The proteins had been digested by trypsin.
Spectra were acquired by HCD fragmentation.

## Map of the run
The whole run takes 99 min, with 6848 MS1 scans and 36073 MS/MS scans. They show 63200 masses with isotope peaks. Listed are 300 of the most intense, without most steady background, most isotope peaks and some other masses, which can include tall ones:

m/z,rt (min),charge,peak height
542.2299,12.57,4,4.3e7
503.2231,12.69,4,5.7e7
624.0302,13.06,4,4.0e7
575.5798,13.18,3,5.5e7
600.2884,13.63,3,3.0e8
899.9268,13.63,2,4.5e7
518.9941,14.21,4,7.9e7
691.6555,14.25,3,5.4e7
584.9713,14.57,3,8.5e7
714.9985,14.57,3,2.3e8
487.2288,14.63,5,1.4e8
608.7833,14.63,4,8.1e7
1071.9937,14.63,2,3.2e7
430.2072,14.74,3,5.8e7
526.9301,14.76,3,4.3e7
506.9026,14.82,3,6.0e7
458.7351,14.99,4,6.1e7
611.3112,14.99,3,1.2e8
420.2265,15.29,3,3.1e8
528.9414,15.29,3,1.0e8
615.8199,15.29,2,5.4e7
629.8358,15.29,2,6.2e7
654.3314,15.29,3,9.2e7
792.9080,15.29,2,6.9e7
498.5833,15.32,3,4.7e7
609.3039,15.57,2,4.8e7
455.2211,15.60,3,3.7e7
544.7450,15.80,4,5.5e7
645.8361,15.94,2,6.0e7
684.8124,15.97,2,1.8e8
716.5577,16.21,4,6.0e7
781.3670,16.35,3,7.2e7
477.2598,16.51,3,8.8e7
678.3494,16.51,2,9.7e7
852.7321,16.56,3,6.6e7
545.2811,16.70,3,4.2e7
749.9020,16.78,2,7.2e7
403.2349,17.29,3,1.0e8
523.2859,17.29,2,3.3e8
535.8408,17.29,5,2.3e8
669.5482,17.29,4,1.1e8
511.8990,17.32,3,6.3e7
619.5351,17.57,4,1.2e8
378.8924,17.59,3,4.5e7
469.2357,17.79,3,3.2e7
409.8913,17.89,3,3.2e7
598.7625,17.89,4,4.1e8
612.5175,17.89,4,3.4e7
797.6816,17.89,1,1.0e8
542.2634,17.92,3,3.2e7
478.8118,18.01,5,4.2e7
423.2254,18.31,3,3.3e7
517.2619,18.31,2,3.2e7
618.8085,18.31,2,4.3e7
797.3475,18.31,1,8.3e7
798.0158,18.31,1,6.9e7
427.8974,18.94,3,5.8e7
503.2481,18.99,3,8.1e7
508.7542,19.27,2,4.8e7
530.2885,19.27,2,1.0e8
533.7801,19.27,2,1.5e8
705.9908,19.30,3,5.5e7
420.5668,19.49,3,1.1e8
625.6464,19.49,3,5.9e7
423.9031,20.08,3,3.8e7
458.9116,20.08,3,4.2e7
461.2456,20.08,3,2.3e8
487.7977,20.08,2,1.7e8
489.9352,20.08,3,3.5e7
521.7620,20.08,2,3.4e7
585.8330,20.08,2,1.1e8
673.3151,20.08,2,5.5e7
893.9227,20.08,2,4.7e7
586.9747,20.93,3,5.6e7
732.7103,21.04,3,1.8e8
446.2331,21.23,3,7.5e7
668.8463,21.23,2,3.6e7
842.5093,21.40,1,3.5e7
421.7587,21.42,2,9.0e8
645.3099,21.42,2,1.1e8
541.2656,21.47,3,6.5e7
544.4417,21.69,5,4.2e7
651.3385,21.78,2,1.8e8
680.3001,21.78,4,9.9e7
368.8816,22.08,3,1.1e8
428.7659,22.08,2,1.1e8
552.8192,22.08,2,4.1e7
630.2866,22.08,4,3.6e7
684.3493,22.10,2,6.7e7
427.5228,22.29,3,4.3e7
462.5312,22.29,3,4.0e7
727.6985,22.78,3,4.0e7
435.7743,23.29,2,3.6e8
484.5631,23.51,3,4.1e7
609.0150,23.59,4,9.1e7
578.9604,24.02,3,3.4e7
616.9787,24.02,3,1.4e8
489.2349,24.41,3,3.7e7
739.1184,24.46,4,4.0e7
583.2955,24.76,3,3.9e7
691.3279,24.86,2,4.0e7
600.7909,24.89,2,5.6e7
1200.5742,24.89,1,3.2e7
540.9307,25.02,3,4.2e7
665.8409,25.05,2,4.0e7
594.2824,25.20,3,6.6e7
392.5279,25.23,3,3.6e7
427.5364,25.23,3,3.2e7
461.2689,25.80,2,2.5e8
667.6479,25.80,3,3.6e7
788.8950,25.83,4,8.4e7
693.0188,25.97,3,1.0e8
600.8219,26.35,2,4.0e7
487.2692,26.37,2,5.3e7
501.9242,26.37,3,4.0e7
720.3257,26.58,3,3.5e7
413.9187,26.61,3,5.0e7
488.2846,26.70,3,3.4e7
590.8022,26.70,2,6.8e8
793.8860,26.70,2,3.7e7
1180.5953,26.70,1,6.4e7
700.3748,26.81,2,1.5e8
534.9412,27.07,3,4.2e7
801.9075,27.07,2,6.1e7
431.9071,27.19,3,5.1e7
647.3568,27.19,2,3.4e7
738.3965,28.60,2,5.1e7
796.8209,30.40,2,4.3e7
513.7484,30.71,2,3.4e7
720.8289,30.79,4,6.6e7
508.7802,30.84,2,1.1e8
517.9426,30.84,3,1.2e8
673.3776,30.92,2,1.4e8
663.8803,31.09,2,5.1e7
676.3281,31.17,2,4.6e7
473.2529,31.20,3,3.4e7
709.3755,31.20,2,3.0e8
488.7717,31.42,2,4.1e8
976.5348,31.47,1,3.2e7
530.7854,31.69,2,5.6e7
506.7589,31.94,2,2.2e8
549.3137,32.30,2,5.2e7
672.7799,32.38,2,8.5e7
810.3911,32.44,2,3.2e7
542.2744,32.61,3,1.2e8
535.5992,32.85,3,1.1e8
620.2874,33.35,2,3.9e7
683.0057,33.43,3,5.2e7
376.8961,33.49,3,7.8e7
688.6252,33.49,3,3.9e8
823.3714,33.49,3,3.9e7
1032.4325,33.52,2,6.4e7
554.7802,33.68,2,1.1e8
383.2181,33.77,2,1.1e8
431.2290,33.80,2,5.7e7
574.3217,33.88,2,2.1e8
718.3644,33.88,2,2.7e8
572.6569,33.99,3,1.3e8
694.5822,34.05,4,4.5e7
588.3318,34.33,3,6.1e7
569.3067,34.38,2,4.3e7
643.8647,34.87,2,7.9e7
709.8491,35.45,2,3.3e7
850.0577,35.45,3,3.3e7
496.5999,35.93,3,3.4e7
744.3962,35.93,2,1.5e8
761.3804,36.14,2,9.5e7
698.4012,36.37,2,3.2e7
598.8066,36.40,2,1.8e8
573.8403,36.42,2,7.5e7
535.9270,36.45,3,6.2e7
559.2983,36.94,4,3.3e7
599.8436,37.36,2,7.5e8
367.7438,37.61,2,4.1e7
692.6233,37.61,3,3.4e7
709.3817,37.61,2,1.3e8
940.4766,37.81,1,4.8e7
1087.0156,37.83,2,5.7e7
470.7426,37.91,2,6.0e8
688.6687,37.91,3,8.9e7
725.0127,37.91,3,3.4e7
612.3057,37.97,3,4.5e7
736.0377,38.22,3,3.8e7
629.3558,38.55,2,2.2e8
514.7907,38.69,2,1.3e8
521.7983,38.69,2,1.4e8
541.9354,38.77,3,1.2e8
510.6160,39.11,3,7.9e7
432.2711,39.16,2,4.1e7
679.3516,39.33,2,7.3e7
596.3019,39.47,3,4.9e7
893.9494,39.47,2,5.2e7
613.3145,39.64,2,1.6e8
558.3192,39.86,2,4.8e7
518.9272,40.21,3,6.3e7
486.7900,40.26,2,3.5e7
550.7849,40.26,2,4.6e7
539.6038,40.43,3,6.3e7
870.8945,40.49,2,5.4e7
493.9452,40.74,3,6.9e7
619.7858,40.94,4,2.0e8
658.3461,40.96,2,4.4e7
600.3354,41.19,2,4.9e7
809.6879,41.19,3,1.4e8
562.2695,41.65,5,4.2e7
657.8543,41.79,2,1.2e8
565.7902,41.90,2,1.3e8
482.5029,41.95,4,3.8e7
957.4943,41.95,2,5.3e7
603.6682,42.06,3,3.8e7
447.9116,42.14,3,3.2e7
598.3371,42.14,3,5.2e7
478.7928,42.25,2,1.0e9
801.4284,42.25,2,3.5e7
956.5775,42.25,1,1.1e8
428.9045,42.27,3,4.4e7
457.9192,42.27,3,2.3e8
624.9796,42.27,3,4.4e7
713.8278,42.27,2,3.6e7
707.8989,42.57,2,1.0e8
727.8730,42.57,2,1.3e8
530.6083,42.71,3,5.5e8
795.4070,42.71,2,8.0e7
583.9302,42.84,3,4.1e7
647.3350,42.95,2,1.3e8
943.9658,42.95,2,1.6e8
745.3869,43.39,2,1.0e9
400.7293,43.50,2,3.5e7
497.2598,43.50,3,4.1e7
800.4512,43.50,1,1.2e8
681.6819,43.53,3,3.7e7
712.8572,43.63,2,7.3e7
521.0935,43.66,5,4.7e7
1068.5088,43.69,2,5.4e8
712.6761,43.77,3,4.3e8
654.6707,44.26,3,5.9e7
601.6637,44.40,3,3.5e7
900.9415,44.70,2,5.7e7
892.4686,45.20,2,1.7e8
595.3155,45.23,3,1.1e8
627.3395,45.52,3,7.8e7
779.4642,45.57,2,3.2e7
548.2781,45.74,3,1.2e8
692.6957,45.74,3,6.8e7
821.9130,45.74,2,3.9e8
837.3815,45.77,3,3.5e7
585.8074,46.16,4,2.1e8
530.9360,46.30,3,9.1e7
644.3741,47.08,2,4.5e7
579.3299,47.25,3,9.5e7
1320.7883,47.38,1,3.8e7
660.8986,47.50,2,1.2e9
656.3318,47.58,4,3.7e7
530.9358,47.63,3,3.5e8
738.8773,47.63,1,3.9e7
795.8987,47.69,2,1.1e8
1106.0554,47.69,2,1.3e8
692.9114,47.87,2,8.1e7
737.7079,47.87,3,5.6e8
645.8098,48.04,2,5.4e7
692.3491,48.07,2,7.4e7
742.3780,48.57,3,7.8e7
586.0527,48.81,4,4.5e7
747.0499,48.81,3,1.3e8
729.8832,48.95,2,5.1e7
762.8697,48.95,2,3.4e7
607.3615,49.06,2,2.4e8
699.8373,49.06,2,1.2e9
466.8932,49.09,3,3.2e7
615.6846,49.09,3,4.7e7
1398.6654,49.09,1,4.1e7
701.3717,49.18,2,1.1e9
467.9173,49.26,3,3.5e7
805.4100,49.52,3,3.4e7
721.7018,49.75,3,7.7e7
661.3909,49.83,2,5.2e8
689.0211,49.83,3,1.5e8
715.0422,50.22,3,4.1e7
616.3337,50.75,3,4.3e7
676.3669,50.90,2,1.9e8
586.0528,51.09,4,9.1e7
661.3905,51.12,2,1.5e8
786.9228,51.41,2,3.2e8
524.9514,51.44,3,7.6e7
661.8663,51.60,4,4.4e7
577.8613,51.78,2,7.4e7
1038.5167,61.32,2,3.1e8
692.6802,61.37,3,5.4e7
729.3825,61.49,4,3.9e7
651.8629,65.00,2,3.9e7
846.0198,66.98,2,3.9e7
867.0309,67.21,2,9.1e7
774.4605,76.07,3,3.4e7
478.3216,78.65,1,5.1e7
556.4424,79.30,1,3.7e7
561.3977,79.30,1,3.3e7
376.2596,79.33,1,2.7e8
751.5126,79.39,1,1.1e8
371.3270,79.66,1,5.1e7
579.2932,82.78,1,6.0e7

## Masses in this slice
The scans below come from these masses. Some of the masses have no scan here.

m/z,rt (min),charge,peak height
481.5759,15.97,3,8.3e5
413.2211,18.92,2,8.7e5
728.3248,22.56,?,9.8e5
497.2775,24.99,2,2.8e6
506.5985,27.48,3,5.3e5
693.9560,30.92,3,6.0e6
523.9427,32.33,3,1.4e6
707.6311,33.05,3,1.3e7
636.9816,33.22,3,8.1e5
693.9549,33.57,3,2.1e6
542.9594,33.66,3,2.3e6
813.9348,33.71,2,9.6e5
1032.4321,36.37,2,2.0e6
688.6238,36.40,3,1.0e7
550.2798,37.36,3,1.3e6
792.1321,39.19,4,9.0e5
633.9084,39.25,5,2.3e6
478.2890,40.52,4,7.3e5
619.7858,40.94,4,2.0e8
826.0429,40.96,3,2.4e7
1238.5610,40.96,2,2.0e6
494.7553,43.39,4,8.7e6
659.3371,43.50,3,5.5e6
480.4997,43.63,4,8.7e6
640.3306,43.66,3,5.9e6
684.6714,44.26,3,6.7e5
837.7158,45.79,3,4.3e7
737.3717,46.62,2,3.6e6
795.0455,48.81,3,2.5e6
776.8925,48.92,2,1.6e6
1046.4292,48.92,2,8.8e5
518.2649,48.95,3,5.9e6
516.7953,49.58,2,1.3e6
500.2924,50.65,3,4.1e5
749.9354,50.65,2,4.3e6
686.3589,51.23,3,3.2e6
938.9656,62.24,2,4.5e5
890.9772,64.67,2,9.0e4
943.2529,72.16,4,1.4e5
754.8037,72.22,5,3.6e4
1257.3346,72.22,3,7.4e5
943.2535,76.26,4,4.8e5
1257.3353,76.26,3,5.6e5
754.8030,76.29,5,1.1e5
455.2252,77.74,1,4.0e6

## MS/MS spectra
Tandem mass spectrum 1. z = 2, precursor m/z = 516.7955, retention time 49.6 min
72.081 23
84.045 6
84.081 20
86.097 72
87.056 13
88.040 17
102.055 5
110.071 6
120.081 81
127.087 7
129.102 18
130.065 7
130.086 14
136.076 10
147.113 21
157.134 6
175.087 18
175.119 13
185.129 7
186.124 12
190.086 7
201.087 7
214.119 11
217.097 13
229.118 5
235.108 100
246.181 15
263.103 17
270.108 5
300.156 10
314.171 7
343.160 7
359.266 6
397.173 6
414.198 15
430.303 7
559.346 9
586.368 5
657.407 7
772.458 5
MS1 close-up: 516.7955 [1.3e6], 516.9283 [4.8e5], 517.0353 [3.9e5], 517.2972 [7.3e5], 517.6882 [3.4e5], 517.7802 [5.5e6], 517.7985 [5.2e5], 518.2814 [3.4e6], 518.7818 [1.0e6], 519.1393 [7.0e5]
Suggested sequence: FDLAIQLGR [99%]
What each peak is: imm Q-NH3 (84.045) | imm L/I (86.097) | imm D (88.040) | imm F (120.081) | LA-CO internal (157.134) | y1+ (175.119) | LA internal (185.129) | DL internal (229.118) | a2+ (235.108) | b2+ (263.103) | DLA internal (300.156) | y5+ (586.368) | y6+ (657.407)

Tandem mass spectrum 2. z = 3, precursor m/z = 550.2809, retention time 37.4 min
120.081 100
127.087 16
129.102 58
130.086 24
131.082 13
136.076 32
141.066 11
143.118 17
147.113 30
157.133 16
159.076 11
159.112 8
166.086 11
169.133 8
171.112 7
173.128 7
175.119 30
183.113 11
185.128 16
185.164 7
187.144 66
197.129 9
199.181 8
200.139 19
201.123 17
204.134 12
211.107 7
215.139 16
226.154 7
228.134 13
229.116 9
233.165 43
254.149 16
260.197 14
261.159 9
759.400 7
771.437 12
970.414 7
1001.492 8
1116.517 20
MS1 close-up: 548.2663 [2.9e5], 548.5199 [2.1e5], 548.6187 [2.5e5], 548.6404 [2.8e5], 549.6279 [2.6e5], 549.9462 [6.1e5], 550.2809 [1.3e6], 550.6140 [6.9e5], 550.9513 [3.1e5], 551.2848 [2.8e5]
Suggested sequence: GTLFIDDDERPEIK via the M+1 peak [90%]
What each peak is: imm F (120.081) | y1-H2O+ (129.102) | y1-NH3+ (130.086) | a2+ (131.082) | b2-H2O+ (141.066) | y1+ (147.113) | b2+ (159.076) | b3-H2O+ (254.149) | y2+ (260.197) | y6+ (771.437) | y8+ (1001.492) | y9+ (1116.517)

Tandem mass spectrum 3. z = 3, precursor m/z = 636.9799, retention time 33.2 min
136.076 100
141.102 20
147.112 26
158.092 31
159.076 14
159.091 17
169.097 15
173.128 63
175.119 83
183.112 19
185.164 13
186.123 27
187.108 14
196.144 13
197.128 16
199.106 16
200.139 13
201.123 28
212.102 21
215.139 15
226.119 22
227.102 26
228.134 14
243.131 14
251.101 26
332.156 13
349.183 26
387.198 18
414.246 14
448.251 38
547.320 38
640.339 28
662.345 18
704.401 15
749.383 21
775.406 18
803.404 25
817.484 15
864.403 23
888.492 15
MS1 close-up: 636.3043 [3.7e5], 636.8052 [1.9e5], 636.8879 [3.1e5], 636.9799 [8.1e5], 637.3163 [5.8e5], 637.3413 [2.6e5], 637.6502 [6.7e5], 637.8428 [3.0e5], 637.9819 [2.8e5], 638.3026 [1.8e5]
Suggested sequence: SLGRPEYLEDSDVVSSR [99%]
What each peak is: imm Y (136.076) | y1-NH3+ (158.092) | VS-H2O internal (169.097) | a2+ (173.128) | y1+ (175.119) | b2-H2O+ (183.112) | VS internal (187.108) | PE-CO internal (199.106) | b2+ (201.123) | PE internal (227.102) | y3-NH3+ (332.156) | y3+ (349.183) | b4+ (414.246) | y4+ (448.251) | y5+ (547.320) | b6+ (640.339) | y6+ (662.345) | y7+ (749.383) | a7+ (775.406) | b7+ (803.404) | y8+ (864.403)

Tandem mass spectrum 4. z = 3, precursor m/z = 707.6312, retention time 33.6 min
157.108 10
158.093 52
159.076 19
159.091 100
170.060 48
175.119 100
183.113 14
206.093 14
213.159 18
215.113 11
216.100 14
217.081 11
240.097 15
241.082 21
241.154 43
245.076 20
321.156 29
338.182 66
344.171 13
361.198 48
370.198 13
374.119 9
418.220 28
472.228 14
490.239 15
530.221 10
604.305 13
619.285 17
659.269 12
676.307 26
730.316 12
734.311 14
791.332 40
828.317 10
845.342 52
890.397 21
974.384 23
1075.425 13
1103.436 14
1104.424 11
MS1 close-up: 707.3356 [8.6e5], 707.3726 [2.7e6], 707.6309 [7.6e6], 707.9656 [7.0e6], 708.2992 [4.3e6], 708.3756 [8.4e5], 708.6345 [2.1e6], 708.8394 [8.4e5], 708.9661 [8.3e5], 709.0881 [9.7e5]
Suggested sequence: WEREEDEEQVDE(+57.02)EWR [40%] / WEREEDEEQVD(+57.02)EEWR [30%]
Too few site-determining ions to place the modification firmly.
What each peak is (first sequence): y1-H2O+ (157.108) | y1-NH3+ (158.093) | imm W (159.091) | y1+ (175.119) | ED-CO internal (217.081) | ED internal (245.076) | y2-NH3+ (344.171) | y2+ (361.198) | EED internal (374.119) | b3+ (472.228) | y3+ (490.239) | REED internal (530.221) | y4+ (676.307) | b5+ (730.316) | y5+ (791.332) | b6-NH3+ (828.317) | b6+ (845.342) | y6+ (890.397) | b7+ (974.384) | b8+ (1103.436)

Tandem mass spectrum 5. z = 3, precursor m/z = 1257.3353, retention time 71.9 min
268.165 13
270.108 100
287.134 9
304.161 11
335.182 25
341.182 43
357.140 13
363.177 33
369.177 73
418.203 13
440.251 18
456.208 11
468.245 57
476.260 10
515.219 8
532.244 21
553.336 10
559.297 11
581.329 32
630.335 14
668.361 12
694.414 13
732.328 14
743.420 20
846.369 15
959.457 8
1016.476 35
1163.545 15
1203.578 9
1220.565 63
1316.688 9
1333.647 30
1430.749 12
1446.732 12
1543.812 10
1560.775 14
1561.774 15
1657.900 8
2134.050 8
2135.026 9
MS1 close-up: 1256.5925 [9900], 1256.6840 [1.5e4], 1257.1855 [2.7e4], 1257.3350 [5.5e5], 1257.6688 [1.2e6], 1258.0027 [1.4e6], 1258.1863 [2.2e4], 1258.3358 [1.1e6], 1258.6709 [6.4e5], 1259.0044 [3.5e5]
Suggested sequence: LSPGDVVIIPAGHPVAITASSNLNLLGFGINAENNER [90%]
What each peak is: PVA internal (268.165) | PGD internal (270.108) | y2-NH3+ (287.134) | y2+ (304.161) | SPGD internal (357.140) | PAGH internal (363.177) | PGDV internal (369.177) | y3+ (418.203) | PGDVV internal (468.245) | y4-NH3+ (515.219) | y4+ (532.244) | PVAITA internal (553.336) | PAGHPV internal (559.297) | PGDVVI internal (581.329) | b7+ (668.361) | y6+ (732.328) | y7+ (846.369) | y8+ (959.457) | y9+ (1016.476) | y10+ (1163.545) | y11+ (1220.565) | y12+ (1333.647) | y13+ (1446.732) | y14+ (1560.775) | y14+ iso1 (1561.774) | y20+ (2134.050)

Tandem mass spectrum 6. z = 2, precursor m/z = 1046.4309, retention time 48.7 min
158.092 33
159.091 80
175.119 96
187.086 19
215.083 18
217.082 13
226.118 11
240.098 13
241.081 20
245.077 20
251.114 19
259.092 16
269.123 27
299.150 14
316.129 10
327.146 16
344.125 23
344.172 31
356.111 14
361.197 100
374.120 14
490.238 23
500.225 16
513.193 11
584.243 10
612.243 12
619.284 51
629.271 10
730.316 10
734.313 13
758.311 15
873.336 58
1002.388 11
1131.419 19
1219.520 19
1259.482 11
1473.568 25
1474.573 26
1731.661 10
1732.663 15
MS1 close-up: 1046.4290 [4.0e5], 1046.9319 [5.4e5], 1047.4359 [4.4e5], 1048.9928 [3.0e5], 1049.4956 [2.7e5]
Suggested sequence: (+27.99)-WEREEDEEQVDEEWR [80%]
What each peak is: y1-NH3+ (158.092) | imm W (159.091) | y1+ (175.119) | a1+ (187.086) | b1+ (215.083) | ED-CO internal (217.082) | EE-H2O internal (241.081) | ED internal (245.077) | EE internal (259.092) | a2+ (316.129) | b2+ (344.125) | y2-NH3+ (344.172) | EED-H2O internal (356.111) | y2+ (361.197) | EED internal (374.120) | y3+ (490.238) | b3+ (500.225) | b4-NH3+ (612.243) | y4+ (619.284) | b4+ (629.271) | a5+ (730.316) | y5+ (734.313) | b5+ (758.311) | b6+ (873.336) | b7+ (1002.388) | b8+ (1131.419) | y9+ (1219.520) | b9+ (1259.482) | b11+ (1473.568) | b11+ iso1 (1474.573) | b13+ (1731.661) | b13+ iso1 (1732.663)

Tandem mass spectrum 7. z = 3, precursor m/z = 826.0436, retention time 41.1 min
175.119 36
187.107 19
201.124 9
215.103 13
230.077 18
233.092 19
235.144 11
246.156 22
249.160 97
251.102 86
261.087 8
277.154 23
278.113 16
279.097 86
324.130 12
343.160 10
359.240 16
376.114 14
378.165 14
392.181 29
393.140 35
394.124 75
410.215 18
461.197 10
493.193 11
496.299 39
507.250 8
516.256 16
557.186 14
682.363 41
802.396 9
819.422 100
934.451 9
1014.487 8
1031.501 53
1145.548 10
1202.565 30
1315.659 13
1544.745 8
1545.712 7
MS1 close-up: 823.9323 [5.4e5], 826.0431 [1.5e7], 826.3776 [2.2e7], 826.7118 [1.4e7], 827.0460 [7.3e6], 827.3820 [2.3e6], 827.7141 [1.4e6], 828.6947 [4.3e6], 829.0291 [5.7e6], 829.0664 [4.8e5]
Suggested sequence: IYDYDVYNDLGNPDHGEHLAR [99%]
What each peak is: y1+ (175.119) | DV-CO internal (187.107) | DV internal (215.103) | ND internal (230.077) | y2+ (246.156) | a2+ (249.160) | YD-CO internal (251.102) | b2+ (277.154) | YN internal (278.113) | YD internal (279.097) | HGE internal (324.130) | NDL internal (343.160) | y3+ (359.240) | YDV internal (378.165) | b3+ (392.181) | YND internal (393.140) | DYD internal (394.124) | y7++ (410.215) | DYDV internal (493.193) | y4+ (496.299) | y9-H2O++ (507.250) | y9++ (516.256) | YDYD internal (557.186) | y6+ (682.363) | y7-NH3+ (802.396) | y7+ (819.422) | y8+ (934.451) | y9+ (1031.501) | y10+ (1145.548) | y11+ (1202.565) | y12+ (1315.659)

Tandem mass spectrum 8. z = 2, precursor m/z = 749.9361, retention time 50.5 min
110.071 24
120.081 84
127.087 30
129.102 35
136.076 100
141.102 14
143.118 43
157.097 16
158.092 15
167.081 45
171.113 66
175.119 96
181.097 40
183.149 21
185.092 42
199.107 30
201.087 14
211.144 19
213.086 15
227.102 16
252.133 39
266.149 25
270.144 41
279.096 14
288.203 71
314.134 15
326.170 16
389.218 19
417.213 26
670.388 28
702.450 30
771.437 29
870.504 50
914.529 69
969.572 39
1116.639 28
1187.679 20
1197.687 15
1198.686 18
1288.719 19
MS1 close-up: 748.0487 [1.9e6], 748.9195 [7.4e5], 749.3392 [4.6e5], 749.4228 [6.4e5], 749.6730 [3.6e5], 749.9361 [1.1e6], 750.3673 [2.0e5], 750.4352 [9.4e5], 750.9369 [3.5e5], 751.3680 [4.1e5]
Suggested sequence: IPTAFVVTPEVVAR [99%]
What each peak is: imm F (120.081) | y1-NH3+ (158.092) | y1+ (175.119) | a2+ (183.149) | b2+ (211.144) | PTA-H2O internal (252.133) | PTA internal (270.144) | PEV internal (326.170) | PTAF internal (417.213) | y6+ (670.388) | y7+ (771.437) | y8+ (870.504) | y9+ (969.572) | y10+ (1116.639) | y11+ (1187.679) | y12+ (1288.719)

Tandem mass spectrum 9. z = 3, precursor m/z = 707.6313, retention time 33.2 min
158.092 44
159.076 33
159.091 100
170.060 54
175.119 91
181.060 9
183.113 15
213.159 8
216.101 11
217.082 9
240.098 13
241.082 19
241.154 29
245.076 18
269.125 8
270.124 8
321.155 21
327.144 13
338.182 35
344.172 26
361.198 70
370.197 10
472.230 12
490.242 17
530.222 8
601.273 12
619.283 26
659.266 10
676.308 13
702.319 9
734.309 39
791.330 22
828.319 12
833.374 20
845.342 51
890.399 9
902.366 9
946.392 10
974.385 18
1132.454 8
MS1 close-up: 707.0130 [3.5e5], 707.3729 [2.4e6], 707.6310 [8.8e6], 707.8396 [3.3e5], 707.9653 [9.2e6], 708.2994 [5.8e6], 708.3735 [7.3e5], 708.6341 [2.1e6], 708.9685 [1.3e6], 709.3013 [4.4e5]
Suggested sequence: WEREEDEE(+57.02)QVDEEWR [45%] / WEREEDEEQVD(+57.02)EEWR [10%] / WEREEDEEQVDE(+57.02)EWR [10%]
Too few site-determining ions to place the modification firmly.
What each peak is (first sequence): y1-NH3+ (158.092) | imm W (159.091) | y1+ (175.119) | ED-CO internal (217.082) | ED internal (245.076) | y2-NH3+ (344.172) | y2+ (361.198) | b3+ (472.230) | y3+ (490.242) | REED internal (530.222) | b4+ (601.273) | y4+ (619.283) | y5+ (734.309) | b6-NH3+ (828.319) | y6+ (833.374) | b6+ (845.342) | a7+ (946.392) | b7+ (974.385)

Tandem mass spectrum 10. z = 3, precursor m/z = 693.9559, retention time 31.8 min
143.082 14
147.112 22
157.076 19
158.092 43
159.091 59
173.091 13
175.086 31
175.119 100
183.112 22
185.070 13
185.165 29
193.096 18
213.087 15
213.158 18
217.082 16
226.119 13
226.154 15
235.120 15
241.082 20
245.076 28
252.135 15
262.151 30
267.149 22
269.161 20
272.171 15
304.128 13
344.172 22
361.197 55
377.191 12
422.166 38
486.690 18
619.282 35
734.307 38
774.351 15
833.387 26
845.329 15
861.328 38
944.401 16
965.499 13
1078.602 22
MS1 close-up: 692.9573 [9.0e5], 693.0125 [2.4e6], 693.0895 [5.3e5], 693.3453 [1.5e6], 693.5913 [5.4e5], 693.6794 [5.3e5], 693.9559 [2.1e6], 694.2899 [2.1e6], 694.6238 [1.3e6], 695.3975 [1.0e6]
Suggested sequence: W(+15.99)EREEDEEQVDEEWR [35%]
What each peak is: y1-NH3+ (158.092) | imm W (159.091) | a1+ (175.086) | y1+ (175.119) | ED-CO internal (217.082) | ED internal (245.076) | a2+ (304.128) | y2-NH3+ (344.172) | y2+ (361.197) | b6-H2O++ (422.166) | b7-H2O++ (486.690) | y4+ (619.282) | y5+ (734.307) | b6+ (861.328) | y7-NH3+ (944.401)

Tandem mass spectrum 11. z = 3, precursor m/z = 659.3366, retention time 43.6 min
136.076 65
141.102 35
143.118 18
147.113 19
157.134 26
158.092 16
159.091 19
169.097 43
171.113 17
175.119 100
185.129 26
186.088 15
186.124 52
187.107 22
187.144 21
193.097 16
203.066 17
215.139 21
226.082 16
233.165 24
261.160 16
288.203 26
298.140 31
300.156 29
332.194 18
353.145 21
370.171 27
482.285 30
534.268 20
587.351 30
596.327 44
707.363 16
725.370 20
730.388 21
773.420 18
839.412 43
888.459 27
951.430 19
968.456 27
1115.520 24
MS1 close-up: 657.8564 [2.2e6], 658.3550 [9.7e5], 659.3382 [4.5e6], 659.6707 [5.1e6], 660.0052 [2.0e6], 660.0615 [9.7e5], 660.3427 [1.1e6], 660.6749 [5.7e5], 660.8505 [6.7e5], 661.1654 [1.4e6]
Suggested sequence: (+57.02)-SNKFLTLFENENGHIR [45%] / SNK(+57.02)FLTLFENENGHIR [30%]
Too few site-determining ions to place the modification firmly.
What each peak is (first sequence): y1-NH3+ (158.092) | y1+ (175.119) | y2+ (288.203) | b3-NH3+ (370.171) | y4+ (482.285) | b4+ (534.268) | y5+ (596.327) | y6-H2O+ (707.363) | y6+ (725.370) | b6-H2O+ (730.388) | y7+ (839.412) | y8-NH3+ (951.430) | y8+ (968.456) | y9+ (1115.520)

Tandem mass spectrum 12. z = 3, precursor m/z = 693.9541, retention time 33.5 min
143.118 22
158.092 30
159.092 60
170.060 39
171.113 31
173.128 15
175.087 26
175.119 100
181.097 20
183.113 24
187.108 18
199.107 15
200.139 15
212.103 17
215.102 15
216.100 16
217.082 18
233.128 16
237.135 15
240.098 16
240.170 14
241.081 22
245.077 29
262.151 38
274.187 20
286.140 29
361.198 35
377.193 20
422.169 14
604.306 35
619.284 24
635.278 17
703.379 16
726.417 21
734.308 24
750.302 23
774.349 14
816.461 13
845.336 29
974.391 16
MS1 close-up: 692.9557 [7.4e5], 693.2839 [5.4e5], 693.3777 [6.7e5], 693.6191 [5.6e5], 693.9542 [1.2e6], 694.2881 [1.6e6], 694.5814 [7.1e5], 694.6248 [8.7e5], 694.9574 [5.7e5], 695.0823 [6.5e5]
Suggested sequence: WEREEDEEQVDEEW(+15.99)R [35%]
What each peak is: y1-NH3+ (158.092) | imm W (159.092) | y1+ (175.119) | y2+ (377.193) | y4+ (635.278) | y5+ (750.302) | b6+ (845.336) | b7+ (974.391)

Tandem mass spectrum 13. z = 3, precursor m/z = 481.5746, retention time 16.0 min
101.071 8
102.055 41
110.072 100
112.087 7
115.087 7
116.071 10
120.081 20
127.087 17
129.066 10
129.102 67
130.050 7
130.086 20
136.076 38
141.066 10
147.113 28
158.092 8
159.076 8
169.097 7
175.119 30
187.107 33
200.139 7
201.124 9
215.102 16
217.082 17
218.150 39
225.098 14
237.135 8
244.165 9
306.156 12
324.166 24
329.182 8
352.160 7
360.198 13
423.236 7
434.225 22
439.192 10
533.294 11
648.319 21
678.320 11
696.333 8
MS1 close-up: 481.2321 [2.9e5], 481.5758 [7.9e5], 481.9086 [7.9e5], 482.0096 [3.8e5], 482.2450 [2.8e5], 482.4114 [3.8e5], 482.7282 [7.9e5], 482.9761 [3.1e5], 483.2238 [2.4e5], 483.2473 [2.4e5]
Suggested sequence: VSHVDSAVDVSEAK [99%]
What each peak is: imm E (102.055) | imm H (110.072) | y1-H2O+ (129.102) | y1-NH3+ (130.086) | SA-H2O internal (141.066) | y1+ (147.113) | SA internal (159.076) | b2-H2O+ (169.097) | b2+ (187.107) | y2-H2O+ (200.139) | y2-NH3+ (201.124) | VD internal (215.102) | SE internal (217.082) | y2+ (218.150) | SH internal (225.098) | HV internal (237.135) | b3-H2O+ (306.156) | b3+ (324.166) | y3-H2O+ (329.182) | HVD internal (352.160) | b4+ (423.236) | y4+ (434.225) | SHVD internal (439.192) | y5+ (533.294) | y6+ (648.319) | b7-H2O+ (678.320) | b7+ (696.333)

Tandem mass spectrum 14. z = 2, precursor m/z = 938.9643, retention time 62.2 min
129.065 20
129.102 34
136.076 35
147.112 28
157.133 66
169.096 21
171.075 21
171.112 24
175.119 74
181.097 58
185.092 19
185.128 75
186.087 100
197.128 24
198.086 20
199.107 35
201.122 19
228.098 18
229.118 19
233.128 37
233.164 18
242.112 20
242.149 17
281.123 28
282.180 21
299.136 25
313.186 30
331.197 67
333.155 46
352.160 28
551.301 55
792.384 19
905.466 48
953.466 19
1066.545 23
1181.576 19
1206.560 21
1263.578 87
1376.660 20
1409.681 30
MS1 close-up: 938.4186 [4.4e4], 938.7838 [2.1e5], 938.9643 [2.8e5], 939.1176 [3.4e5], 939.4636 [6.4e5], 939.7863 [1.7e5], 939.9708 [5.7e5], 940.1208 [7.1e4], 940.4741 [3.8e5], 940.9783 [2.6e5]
Suggested sequence: ALAGSTIGGEDLLQNMMR [90%]
What each peak is: a2+ (157.133) | y1+ (175.119) | b2+ (185.128) | LAG internal (242.149) | b4+ (313.186) | y6+ (792.384) | y7+ (905.466) | y10+ (1206.560) | y11+ (1263.578) | y12+ (1376.660)

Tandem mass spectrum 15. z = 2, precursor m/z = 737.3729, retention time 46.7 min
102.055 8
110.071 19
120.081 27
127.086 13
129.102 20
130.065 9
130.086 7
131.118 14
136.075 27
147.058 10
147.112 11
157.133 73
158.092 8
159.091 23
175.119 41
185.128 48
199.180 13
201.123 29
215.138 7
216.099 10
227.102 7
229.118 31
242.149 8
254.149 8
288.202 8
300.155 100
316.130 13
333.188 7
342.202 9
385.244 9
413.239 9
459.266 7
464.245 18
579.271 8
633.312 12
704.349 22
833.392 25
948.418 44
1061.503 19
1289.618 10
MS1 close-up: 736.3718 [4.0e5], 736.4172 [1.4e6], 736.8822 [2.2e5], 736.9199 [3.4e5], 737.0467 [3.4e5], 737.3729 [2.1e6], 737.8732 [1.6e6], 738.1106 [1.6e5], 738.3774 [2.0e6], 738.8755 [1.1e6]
Suggested sequence: AIDLIDEAC(+71.04)ANVR [70%]
What each peak is: imm E (102.055) | a2+ (157.133) | y1-NH3+ (158.092) | y1+ (175.119) | b2+ (185.128) | ID-CO internal (201.123) | ID internal (229.118) | b3+ (300.155) | IDL internal (342.202) | a4+ (385.244) | b4+ (413.239) | y4+ (459.266) | y5+ (633.312) | y6+ (704.349) | y7+ (833.392) | y8+ (948.418) | y9+ (1061.503) | y11+ (1289.618)

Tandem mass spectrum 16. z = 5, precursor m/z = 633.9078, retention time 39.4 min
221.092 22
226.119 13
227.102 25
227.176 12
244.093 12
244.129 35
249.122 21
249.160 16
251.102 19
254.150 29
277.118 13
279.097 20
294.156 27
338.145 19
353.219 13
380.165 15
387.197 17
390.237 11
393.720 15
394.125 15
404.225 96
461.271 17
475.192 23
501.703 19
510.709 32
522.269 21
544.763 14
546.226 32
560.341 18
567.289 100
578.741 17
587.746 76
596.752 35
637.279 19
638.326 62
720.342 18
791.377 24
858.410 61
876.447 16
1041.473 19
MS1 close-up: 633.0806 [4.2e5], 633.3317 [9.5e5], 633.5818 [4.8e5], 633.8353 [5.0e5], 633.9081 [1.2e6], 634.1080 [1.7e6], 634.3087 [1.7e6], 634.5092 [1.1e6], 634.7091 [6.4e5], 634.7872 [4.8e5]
Suggested sequence: DQDGHGTHTAATVAGSPVHGANLLGYAYGTAR [90%]
What each peak is: GY internal (221.092) | TAA-H2O internal (226.119) | LL internal (227.176) | b2+ (244.093) | TAA internal (244.129) | VHG internal (294.156) | HGAN internal (380.165) | y4-NH3+ (387.197) | y4+ (404.225) | b9++ (475.192) | b10-H2O++ (501.703) | b10++ (510.709) | b11++ (546.226) | y5+ (567.289) | b12-H2O++ (587.746) | b12++ (596.752) | b13-H2O++ (637.279) | y6+ (638.326) | y8+ (858.410) | b22++ (1041.473)

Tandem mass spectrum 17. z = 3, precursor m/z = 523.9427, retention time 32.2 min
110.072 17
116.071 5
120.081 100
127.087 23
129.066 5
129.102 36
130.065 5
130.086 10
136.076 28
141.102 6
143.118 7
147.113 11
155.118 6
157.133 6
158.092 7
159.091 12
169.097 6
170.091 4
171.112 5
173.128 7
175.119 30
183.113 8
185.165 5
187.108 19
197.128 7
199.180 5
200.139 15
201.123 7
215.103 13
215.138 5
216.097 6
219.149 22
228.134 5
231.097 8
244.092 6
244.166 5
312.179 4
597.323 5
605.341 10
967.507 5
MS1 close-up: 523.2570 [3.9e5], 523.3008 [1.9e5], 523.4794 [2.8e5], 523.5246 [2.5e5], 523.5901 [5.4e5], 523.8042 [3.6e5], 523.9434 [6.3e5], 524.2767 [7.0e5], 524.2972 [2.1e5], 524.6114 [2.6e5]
Suggested sequence: FVDVVNEAVNK(+43.01)HR [20%] / ELLDQAISTNGSPPK [10%] / (+43.01)-FVDVVNEAVNKHR [10%]
What each peak is (first sequence): imm H (110.072) | imm F (120.081) | y1-NH3+ (158.092) | y1+ (175.119) | a2+ (219.149) | y2+ (312.179) | y4+ (597.323)

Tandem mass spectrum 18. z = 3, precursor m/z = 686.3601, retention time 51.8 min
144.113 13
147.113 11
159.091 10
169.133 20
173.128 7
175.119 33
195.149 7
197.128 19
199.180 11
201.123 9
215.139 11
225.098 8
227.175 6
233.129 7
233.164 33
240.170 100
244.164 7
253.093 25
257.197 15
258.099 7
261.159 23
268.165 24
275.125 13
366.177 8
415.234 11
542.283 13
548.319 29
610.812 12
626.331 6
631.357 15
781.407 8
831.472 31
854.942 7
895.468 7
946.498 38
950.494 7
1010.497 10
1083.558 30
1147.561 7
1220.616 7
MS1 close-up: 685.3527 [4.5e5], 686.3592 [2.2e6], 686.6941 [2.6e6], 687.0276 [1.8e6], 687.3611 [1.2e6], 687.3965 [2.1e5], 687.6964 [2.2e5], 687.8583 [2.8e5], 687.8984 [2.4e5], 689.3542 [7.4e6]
Suggested sequence: K(+43.01)LFLLDHHDSIM(+15.99)PYLR [30%] / (+43.01)-KLFLLDHHDSIM(+15.99)PYLR [10%]
Too few site-determining ions to place the modification firmly.
What each peak is (first sequence): a1+ (144.113) | y1+ (175.119) | a2+ (257.197) | b2-NH3+ (268.165) | LDH internal (366.177) | b3-NH3+ (415.234) | y4+ (548.319) | y5-CH4SO+ (631.357) | y7-CH4SO+ (831.472) | y7+ (895.468) | y8-CH4SO+ (946.498) | y8+ (1010.497) | y9-CH4SO+ (1083.558) | y9+ (1147.561) | y10-CH4SO+ (1220.616)

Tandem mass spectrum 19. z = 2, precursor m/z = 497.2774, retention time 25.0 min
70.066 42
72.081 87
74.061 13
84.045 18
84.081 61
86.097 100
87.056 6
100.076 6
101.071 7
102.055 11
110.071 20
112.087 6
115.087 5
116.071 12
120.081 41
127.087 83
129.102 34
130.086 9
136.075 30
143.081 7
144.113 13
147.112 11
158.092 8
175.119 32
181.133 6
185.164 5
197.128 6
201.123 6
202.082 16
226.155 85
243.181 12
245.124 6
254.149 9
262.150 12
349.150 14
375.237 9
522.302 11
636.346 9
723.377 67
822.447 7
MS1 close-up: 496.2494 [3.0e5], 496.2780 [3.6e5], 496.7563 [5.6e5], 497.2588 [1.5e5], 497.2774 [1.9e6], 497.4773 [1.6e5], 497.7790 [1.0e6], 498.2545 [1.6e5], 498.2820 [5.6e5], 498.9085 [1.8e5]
Suggested sequence: K(+43.01)VSNFLSR [70%] / (+43.01)-KVSNFLSR [20%]
Too few site-determining ions to place the modification firmly.
What each peak is (first sequence): imm V (72.081) | imm L/I (86.097) | imm N (87.056) | imm R-NH3 (112.087) | imm F (120.081) | a1+ (144.113) | y1-NH3+ (158.092) | y1+ (175.119) | LS internal (201.123) | SN internal (202.082) | a2+ (243.181) | y2-NH3+ (245.124) | b2-NH3+ (254.149) | y2+ (262.150) | SNF internal (349.150) | y3+ (375.237) | y4+ (522.302) | y5+ (636.346) | y6+ (723.377) | y7+ (822.447)

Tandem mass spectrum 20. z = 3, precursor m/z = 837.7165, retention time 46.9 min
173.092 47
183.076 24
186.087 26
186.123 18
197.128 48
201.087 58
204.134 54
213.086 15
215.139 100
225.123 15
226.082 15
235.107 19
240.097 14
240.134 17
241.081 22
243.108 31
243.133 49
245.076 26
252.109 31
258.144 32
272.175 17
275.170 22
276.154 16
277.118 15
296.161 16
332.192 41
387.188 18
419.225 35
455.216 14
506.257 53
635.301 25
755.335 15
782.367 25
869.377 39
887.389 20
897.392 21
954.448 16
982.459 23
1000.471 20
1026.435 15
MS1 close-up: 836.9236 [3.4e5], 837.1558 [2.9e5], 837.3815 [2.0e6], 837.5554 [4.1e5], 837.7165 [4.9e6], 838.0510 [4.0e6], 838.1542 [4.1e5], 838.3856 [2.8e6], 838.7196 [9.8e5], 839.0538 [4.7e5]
Suggested sequence: EIETYHNLLEGGQEDFESSGAGK via the M+1 peak [90%]
What each peak is: GQ internal (186.087) | y2-H2O+ (186.123) | y2+ (204.134) | a2+ (215.139) | b2-H2O+ (225.123) | GGQ internal (243.108) | b2+ (243.133) | ED internal (245.076) | HN internal (252.109) | y3-NH3+ (258.144) | y3+ (275.170) | FE internal (277.118) | y4+ (332.192) | y5+ (419.225) | b4-H2O+ (455.216) | y6+ (506.257) | y7+ (635.301) | b6-H2O+ (755.335) | y8+ (782.367) | b7-H2O+ (869.377) | b7+ (887.389) | y9+ (897.392) | b8-H2O+ (982.459) | b8+ (1000.471) | y10+ (1026.435)

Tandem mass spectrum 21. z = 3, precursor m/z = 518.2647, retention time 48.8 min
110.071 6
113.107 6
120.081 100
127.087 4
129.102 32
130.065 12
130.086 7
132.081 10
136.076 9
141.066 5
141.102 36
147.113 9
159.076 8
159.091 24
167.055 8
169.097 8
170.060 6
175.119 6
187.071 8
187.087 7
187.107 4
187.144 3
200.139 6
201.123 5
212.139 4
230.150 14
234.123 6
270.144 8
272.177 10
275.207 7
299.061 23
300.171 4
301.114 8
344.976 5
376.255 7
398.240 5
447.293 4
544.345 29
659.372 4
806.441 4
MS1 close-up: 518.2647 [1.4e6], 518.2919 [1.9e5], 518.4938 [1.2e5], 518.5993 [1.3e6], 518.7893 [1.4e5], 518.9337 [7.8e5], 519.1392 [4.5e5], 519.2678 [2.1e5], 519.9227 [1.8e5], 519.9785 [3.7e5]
Suggested sequence: LWGENFFDPATKK [98%]
What each peak is: imm F (120.081) | y1-H2O+ (129.102) | y1-NH3+ (130.086) | PA-CO internal (141.102) | y1+ (147.113) | GE-CO internal (159.076) | imm W (159.091) | PA internal (169.097) | GE internal (187.071) | TK-H2O internal (212.139) | TK internal (230.150) | PAT internal (270.144) | a2+ (272.177) | y2+ (275.207) | b2+ (300.171) | GEN internal (301.114) | y3+ (376.255) | PATK internal (398.240) | y4+ (447.293) | y5+ (544.345) | y6+ (659.372) | y7+ (806.441)

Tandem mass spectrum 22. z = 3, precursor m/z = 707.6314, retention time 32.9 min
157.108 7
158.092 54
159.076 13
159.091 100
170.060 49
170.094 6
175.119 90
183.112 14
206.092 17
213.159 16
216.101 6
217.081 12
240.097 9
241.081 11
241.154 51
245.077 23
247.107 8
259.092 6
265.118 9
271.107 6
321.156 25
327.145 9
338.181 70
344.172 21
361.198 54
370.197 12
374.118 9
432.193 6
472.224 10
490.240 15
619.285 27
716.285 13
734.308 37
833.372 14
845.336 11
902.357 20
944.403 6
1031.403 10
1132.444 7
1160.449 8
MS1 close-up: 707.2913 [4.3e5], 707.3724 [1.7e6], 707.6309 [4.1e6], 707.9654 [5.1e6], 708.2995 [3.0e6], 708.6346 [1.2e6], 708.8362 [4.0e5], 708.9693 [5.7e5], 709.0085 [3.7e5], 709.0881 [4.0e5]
Suggested sequence: WEREE(+57.02)DEEQVDEEWR [15%] / WERE(+57.02)EDEEQVDEEWR [15%] / (+57.02)-WEREEDEEQVDEEWR [15%] / WEREED(+57.02)EEQVDEEWR [10%]
Too few site-determining ions to place the modification firmly.
What each peak is (first sequence): y1-H2O+ (157.108) | y1-NH3+ (158.092) | imm W (159.091) | y1+ (175.119) | DE-CO internal (217.081) | EE-H2O internal (241.081) | DE internal (245.077) | EE internal (259.092) | y2-NH3+ (344.172) | y2+ (361.198) | DEE internal (374.118) | b3+ (472.224) | y3+ (490.240) | y4+ (619.285) | y5+ (734.308) | y6+ (833.372) | b6+ (902.357) | y7-NH3+ (944.403) | b7+ (1031.403) | a8+ (1132.444) | b8+ (1160.449)

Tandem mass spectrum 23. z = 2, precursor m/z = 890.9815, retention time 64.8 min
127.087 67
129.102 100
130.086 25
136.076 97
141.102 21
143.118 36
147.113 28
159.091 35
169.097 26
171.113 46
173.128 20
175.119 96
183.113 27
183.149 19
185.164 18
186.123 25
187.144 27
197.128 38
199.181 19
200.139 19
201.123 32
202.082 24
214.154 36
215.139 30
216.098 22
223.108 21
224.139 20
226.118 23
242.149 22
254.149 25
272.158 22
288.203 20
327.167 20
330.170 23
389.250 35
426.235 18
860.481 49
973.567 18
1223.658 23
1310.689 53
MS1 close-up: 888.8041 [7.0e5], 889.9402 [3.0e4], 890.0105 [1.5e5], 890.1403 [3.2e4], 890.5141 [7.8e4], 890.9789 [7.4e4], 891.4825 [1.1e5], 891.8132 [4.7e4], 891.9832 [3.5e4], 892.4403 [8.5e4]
Suggested sequence: IGSNVSSYIGLVSDTLR [90%]
What each peak is: imm Y (136.076) | a2+ (143.118) | b2+ (171.113) | y1+ (175.119) | y2+ (288.203) | y3+ (389.250) | y8+ (860.481) | y9+ (973.567) | y11+ (1223.658) | y12+ (1310.689)

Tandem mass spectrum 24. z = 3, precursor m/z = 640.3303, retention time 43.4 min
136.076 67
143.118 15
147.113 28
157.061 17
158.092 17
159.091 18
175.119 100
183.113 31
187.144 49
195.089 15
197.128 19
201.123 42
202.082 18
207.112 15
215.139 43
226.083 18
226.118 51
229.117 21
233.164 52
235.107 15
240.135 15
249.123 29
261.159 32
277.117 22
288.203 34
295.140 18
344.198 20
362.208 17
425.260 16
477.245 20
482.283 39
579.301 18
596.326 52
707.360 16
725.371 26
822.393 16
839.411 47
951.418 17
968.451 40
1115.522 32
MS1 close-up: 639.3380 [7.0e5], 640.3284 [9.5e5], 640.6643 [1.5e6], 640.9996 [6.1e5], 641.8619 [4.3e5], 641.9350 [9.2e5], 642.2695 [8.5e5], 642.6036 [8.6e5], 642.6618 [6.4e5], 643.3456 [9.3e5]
Suggested sequence: SNKFLTLFENENGHIR [99%]
What each peak is: y1-NH3+ (158.092) | y1+ (175.119) | LT-CO internal (187.144) | GH internal (195.089) | LT-H2O internal (197.128) | b2+ (202.082) | LT internal (215.139) | FL-CO internal (233.164) | FE-CO internal (249.123) | FL internal (261.159) | FE internal (277.117) | y2+ (288.203) | FLT-H2O internal (344.198) | FLT internal (362.208) | y3+ (425.260) | b4+ (477.245) | y4+ (482.283) | y5-NH3+ (579.301) | y5+ (596.326) | y6-H2O+ (707.360) | y6+ (725.371) | y7-NH3+ (822.393) | y7+ (839.411) | y8-NH3+ (951.418) | y8+ (968.451) | y9+ (1115.522)

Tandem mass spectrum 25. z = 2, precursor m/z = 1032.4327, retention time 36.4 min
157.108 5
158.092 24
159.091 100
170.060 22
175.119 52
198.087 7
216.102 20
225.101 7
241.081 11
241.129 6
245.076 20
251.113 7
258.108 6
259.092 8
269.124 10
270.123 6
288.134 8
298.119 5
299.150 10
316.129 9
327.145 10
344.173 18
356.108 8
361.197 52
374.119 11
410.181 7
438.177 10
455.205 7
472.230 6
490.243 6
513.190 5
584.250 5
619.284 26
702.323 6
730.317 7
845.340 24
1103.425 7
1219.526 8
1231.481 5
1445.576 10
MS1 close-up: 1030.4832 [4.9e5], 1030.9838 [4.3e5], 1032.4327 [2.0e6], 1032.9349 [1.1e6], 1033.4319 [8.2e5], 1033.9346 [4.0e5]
Suggested sequence: WEREEDEEQVDEEWR [99%]
What each peak is: y1-H2O+ (157.108) | y1-NH3+ (158.092) | imm W (159.091) | y1+ (175.119) | EE-H2O internal (241.081) | ED internal (245.076) | EQ internal (258.108) | EE internal (259.092) | a2+ (288.134) | b2-H2O+ (298.119) | b2+ (316.129) | y2-NH3+ (344.173) | EED-H2O internal (356.108) | y2+ (361.197) | EED internal (374.119) | b3-NH3+ (455.205) | b3+ (472.230) | y3+ (490.243) | b4-NH3+ (584.250) | y4+ (619.284) | a5+ (702.323) | b5+ (730.317) | b6+ (845.340) | b8+ (1103.425) | y9+ (1219.526) | b9+ (1231.481) | b11+ (1445.576)

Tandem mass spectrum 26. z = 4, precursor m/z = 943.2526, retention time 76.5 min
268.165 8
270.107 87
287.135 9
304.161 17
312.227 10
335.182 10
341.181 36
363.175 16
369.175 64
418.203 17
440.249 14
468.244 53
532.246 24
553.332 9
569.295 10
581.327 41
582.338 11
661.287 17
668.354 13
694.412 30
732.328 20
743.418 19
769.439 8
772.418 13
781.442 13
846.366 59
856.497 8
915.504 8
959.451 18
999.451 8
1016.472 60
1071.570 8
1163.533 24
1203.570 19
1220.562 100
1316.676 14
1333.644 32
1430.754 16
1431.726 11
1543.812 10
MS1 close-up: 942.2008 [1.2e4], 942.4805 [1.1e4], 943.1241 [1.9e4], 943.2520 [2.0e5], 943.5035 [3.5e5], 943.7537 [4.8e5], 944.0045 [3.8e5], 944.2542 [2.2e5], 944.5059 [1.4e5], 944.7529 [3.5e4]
Same neutral mass as scan 5, at another charge, but 5 min later. Recurring here: that scan's y4+, y6+, y7+, y8+, y9+, y10+, y11+ and y12+.
Suggested sequence: LSPGDVVIIPAGHPVAITASSNLNLLGFGINAENNER [90%]
What each peak is: PVA internal (268.165) | PGD internal (270.107) | y2-NH3+ (287.135) | y2+ (304.161) | VVI internal (312.227) | PAGH internal (363.175) | PGDV internal (369.175) | y3+ (418.203) | PGDVV internal (468.244) | y4+ (532.246) | PVAITA internal (553.332) | b6+ (569.295) | PGDVVI internal (581.327) | y5+ (661.287) | b7+ (668.354) | y6+ (732.328) | b8+ (781.442) | y7+ (846.366) | y8+ (959.451) | y9-NH3+ (999.451) | y9+ (1016.472) | y10+ (1163.533) | y11+ (1220.562) | y12+ (1333.644)

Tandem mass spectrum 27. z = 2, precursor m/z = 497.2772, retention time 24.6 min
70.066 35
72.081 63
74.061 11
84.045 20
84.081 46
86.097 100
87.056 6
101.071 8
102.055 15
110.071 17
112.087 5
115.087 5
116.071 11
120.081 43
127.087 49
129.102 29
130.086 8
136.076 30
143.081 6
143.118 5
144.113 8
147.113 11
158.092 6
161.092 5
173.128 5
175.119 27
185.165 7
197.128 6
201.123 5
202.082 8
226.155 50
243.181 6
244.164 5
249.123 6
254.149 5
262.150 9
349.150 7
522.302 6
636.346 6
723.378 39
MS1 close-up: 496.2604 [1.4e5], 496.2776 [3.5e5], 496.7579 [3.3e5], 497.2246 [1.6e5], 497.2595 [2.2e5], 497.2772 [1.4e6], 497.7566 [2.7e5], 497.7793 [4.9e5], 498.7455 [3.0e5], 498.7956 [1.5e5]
Suggested sequence: K(+43.01)VSNFLSR [60%] / (+43.01)-KVSNFLSR [5%]
Too few site-determining ions to place the modification firmly.
What each peak is (first sequence): imm V (72.081) | imm L/I (86.097) | imm N (87.056) | imm R-NH3 (112.087) | imm F (120.081) | a1+ (144.113) | y1-NH3+ (158.092) | LS-CO internal (173.128) | y1+ (175.119) | LS internal (201.123) | SN internal (202.082) | a2+ (243.181) | b2-NH3+ (254.149) | y2+ (262.150) | SNF internal (349.150) | y4+ (522.302) | y5+ (636.346) | y6+ (723.378)

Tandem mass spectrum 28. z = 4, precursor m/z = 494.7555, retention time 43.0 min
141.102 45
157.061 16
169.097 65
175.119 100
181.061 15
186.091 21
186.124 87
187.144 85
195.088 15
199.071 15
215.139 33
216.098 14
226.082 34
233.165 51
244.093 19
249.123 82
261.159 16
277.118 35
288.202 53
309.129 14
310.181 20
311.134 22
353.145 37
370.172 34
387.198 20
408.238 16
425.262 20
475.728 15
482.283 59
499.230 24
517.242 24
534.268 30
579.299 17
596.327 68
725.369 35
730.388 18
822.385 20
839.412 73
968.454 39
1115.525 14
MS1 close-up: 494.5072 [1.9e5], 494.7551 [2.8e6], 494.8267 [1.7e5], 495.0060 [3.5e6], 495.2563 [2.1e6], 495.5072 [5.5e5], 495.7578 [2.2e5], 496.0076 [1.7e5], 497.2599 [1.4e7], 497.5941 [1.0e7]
Compared with scan 24, the neutral mass is about 57.02 Da heavier. The peaks in common include scan 24's y2+, y3+, y4+, y5+, y6+, y7+, y8+ and y9+. Moved by the same mass: that scan's b4+ to 534.268.
Suggested sequence: (+57.02)-SNKFLTLFENENGHIR [60%] / SNK(+57.02)FLTLFENENGHIR [15%]
Too few site-determining ions to place the modification firmly.
What each peak is (first sequence): y1+ (175.119) | LT-CO internal (187.144) | GH internal (195.088) | LT internal (215.139) | EN-CO internal (216.098) | EN-H2O internal (226.082) | FL-CO internal (233.165) | EN internal (244.093) | FE-CO internal (249.123) | FL internal (261.159) | FE internal (277.118) | y2+ (288.202) | NGH internal (309.129) | b3-NH3+ (370.172) | b3+ (387.198) | y3-NH3+ (408.238) | y3+ (425.262) | y8-H2O++ (475.728) | y4+ (482.283) | b4-NH3+ (517.242) | b4+ (534.268) | y5-NH3+ (579.299) | y5+ (596.327) | y6+ (725.369) | b6-H2O+ (730.388) | y7-NH3+ (822.385) | y7+ (839.412) | y8+ (968.454) | y9+ (1115.525)

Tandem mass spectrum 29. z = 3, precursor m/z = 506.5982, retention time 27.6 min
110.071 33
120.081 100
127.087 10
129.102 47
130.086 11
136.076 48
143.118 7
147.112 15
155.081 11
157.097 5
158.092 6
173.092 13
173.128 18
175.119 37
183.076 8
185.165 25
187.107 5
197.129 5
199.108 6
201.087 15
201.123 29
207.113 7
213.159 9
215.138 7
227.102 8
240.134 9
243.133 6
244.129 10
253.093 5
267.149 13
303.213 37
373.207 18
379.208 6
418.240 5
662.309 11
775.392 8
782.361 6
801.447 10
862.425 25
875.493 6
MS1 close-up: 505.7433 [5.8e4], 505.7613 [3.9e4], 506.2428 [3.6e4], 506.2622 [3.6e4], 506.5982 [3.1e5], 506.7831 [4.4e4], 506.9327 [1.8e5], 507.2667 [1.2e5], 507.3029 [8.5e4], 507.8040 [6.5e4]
Suggested sequence: EAVLSGVSLEDDKR [99%]
What each peak is: y1-NH3+ (158.092) | a2+ (173.092) | y1+ (175.119) | b2-H2O+ (183.076) | b2+ (201.087) | SGV internal (244.129) | y2+ (303.213) | y3+ (418.240) | y5+ (662.309) | y6+ (775.392) | y7+ (862.425)

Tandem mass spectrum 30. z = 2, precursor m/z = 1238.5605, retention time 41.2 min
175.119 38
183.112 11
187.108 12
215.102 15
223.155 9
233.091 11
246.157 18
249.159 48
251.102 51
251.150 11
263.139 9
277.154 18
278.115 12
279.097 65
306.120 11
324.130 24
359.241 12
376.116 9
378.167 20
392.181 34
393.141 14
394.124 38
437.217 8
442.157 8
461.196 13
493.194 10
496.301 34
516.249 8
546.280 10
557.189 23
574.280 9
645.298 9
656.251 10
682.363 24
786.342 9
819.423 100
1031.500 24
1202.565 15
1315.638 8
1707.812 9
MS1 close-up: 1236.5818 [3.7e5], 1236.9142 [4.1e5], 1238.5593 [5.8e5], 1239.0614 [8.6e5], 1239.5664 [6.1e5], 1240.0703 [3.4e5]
The same neutral mass as scan 7, at another charge and at about the same time. Recurring here: that scan's y2+, y3+, y4+, y6+, y7+, y9+, y11+ and y12+.
Suggested sequence: IYDYDVYNDLGNPDHGEHLAR [99%]
What each peak is: y1+ (175.119) | DV-CO internal (187.108) | DV internal (215.102) | HL-CO internal (223.155) | y2+ (246.157) | a2+ (249.159) | YD-CO internal (251.102) | HL internal (251.150) | VY internal (263.139) | b2+ (277.154) | YN internal (278.115) | YD internal (279.097) | HGE-H2O internal (306.120) | HGE internal (324.130) | y3+ (359.241) | YDV internal (378.167) | b3+ (392.181) | YND internal (393.141) | DYD internal (394.124) | GEHL internal (437.217) | DYDV internal (493.194) | y4+ (496.301) | YDYD internal (557.189) | y6+ (682.363) | y7+ (819.423) | y9+ (1031.500) | y11+ (1202.565) | y12+ (1315.638)

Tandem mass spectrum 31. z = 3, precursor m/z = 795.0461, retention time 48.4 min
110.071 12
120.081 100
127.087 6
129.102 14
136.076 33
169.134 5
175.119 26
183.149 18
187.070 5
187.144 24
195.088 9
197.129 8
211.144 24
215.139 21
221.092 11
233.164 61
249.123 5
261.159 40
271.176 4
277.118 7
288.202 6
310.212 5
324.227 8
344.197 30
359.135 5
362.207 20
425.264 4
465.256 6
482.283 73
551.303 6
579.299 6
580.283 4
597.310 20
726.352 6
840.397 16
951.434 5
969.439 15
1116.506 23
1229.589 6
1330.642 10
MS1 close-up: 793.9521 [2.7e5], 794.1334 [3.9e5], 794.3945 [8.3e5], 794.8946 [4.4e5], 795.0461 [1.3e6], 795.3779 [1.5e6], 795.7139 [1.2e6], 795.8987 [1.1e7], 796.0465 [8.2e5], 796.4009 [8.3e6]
Suggested sequence: YGSSVPLLLM(+15.99)NSFNTHDDTQK [60%]
What each peak is: imm H (110.071) | imm F (120.081) | y1-H2O+ (129.102) | imm Y (136.076) | b2+ (221.092) | VPL internal (310.212) | PLL internal (324.227) | y14++ (840.397)

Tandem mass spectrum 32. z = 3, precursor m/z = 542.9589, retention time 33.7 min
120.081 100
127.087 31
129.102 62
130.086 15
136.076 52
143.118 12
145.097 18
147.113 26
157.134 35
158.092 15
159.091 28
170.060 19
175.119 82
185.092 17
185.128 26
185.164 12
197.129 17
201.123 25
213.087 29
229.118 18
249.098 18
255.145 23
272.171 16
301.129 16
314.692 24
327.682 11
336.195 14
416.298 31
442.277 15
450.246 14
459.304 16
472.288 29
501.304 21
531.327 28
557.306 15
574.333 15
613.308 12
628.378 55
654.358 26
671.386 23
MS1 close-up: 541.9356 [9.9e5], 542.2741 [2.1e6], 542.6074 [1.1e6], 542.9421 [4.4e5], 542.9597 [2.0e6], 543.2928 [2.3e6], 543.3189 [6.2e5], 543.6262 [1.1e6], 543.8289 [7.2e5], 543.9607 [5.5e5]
Suggested sequence: ALQHYTELPDIK(+43.01)R [85%]
What each peak is: imm Y (136.076) | a2+ (157.134) | y1-NH3+ (158.092) | y1+ (175.119) | b2+ (185.128) | y5-NH3++ (327.682) | y5++ (336.195) | y3-NH3+ (442.277) | b4+ (450.246) | y3+ (459.304) | y4-NH3+ (557.306) | y4+ (574.333) | b5+ (613.308) | y5-NH3+ (654.358) | y5+ (671.386)

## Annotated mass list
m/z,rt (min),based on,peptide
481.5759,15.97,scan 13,VSHVDSAVDVSEAK
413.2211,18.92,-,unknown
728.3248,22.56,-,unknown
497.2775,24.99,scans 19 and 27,K(+43.01)VSNFLSR (site uncertain)
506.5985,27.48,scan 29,EAVLSGVSLEDDKR
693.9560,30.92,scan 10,W(+15.99)EREEDEEQVDEEWR (only a guess)
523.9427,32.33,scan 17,FVDVVNEAVNK(+43.01)HR (only a guess)
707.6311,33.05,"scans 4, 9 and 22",WEREEDEE(+57.02)QVDEEWR (only a guess)
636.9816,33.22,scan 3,SLGRPEYLEDSDVVSSR
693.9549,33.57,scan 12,WEREEDEEQVDEEW(+15.99)R (only a guess)
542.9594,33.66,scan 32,ALQHYTELPDIK(+43.01)R
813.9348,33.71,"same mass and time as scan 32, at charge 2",ALQHYTELPDIK(+43.01)R
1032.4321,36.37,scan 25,WEREEDEEQVDEEWR
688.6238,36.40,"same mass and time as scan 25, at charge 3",WEREEDEEQVDEEWR
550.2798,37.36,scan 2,GTLFIDDDERPEIK via the M+1 peak
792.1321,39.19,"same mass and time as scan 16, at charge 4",DQDGHGTHTAATVAGSPVHGANLLGYAYGTAR
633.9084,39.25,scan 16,DQDGHGTHTAATVAGSPVHGANLLGYAYGTAR
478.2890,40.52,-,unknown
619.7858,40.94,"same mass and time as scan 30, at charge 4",IYDYDVYNDLGNPDHGEHLAR
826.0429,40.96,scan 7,IYDYDVYNDLGNPDHGEHLAR
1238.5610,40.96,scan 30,IYDYDVYNDLGNPDHGEHLAR
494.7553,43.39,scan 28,(+57.02)-SNKFLTLFENENGHIR (uncertain)
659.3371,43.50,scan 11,(+57.02)-SNKFLTLFENENGHIR (only a guess)
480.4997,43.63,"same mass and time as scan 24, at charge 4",SNKFLTLFENENGHIR
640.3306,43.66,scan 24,SNKFLTLFENENGHIR
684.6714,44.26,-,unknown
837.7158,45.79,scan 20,EIETYHNLLEGGQEDFESSGAGK via the M+1 peak
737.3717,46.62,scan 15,AIDLIDEAC(+71.04)ANVR (uncertain)
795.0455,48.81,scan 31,YGSSVPLLLM(+15.99)NSFNTHDDTQK (uncertain)
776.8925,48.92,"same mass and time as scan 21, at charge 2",LWGENFFDPATKK
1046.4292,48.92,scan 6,(+27.99)-WEREEDEEQVDEEWR (uncertain)
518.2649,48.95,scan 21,LWGENFFDPATKK
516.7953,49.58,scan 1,FDLAIQLGR
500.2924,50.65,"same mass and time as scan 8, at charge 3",IPTAFVVTPEVVAR
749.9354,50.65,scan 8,IPTAFVVTPEVVAR
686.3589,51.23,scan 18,K(+43.01)LFLLDHHDSIM(+15.99)PYLR (only a guess)
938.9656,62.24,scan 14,ALAGSTIGGEDLLQNMMR
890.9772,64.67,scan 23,IGSNVSSYIGLVSDTLR
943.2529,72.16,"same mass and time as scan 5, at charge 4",LSPGDVVIIPAGHPVAITASSNLNLLGFGINAENNER
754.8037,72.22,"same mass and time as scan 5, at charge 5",LSPGDVVIIPAGHPVAITASSNLNLLGFGINAENNER
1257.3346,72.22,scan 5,LSPGDVVIIPAGHPVAITASSNLNLLGFGINAENNER
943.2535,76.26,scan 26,LSPGDVVIIPAGHPVAITASSNLNLLGFGINAENNER
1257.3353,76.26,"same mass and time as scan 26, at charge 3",LSPGDVVIIPAGHPVAITASSNLNLLGFGINAENNER
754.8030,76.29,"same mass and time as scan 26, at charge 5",LSPGDVVIIPAGHPVAITASSNLNLLGFGINAENNER
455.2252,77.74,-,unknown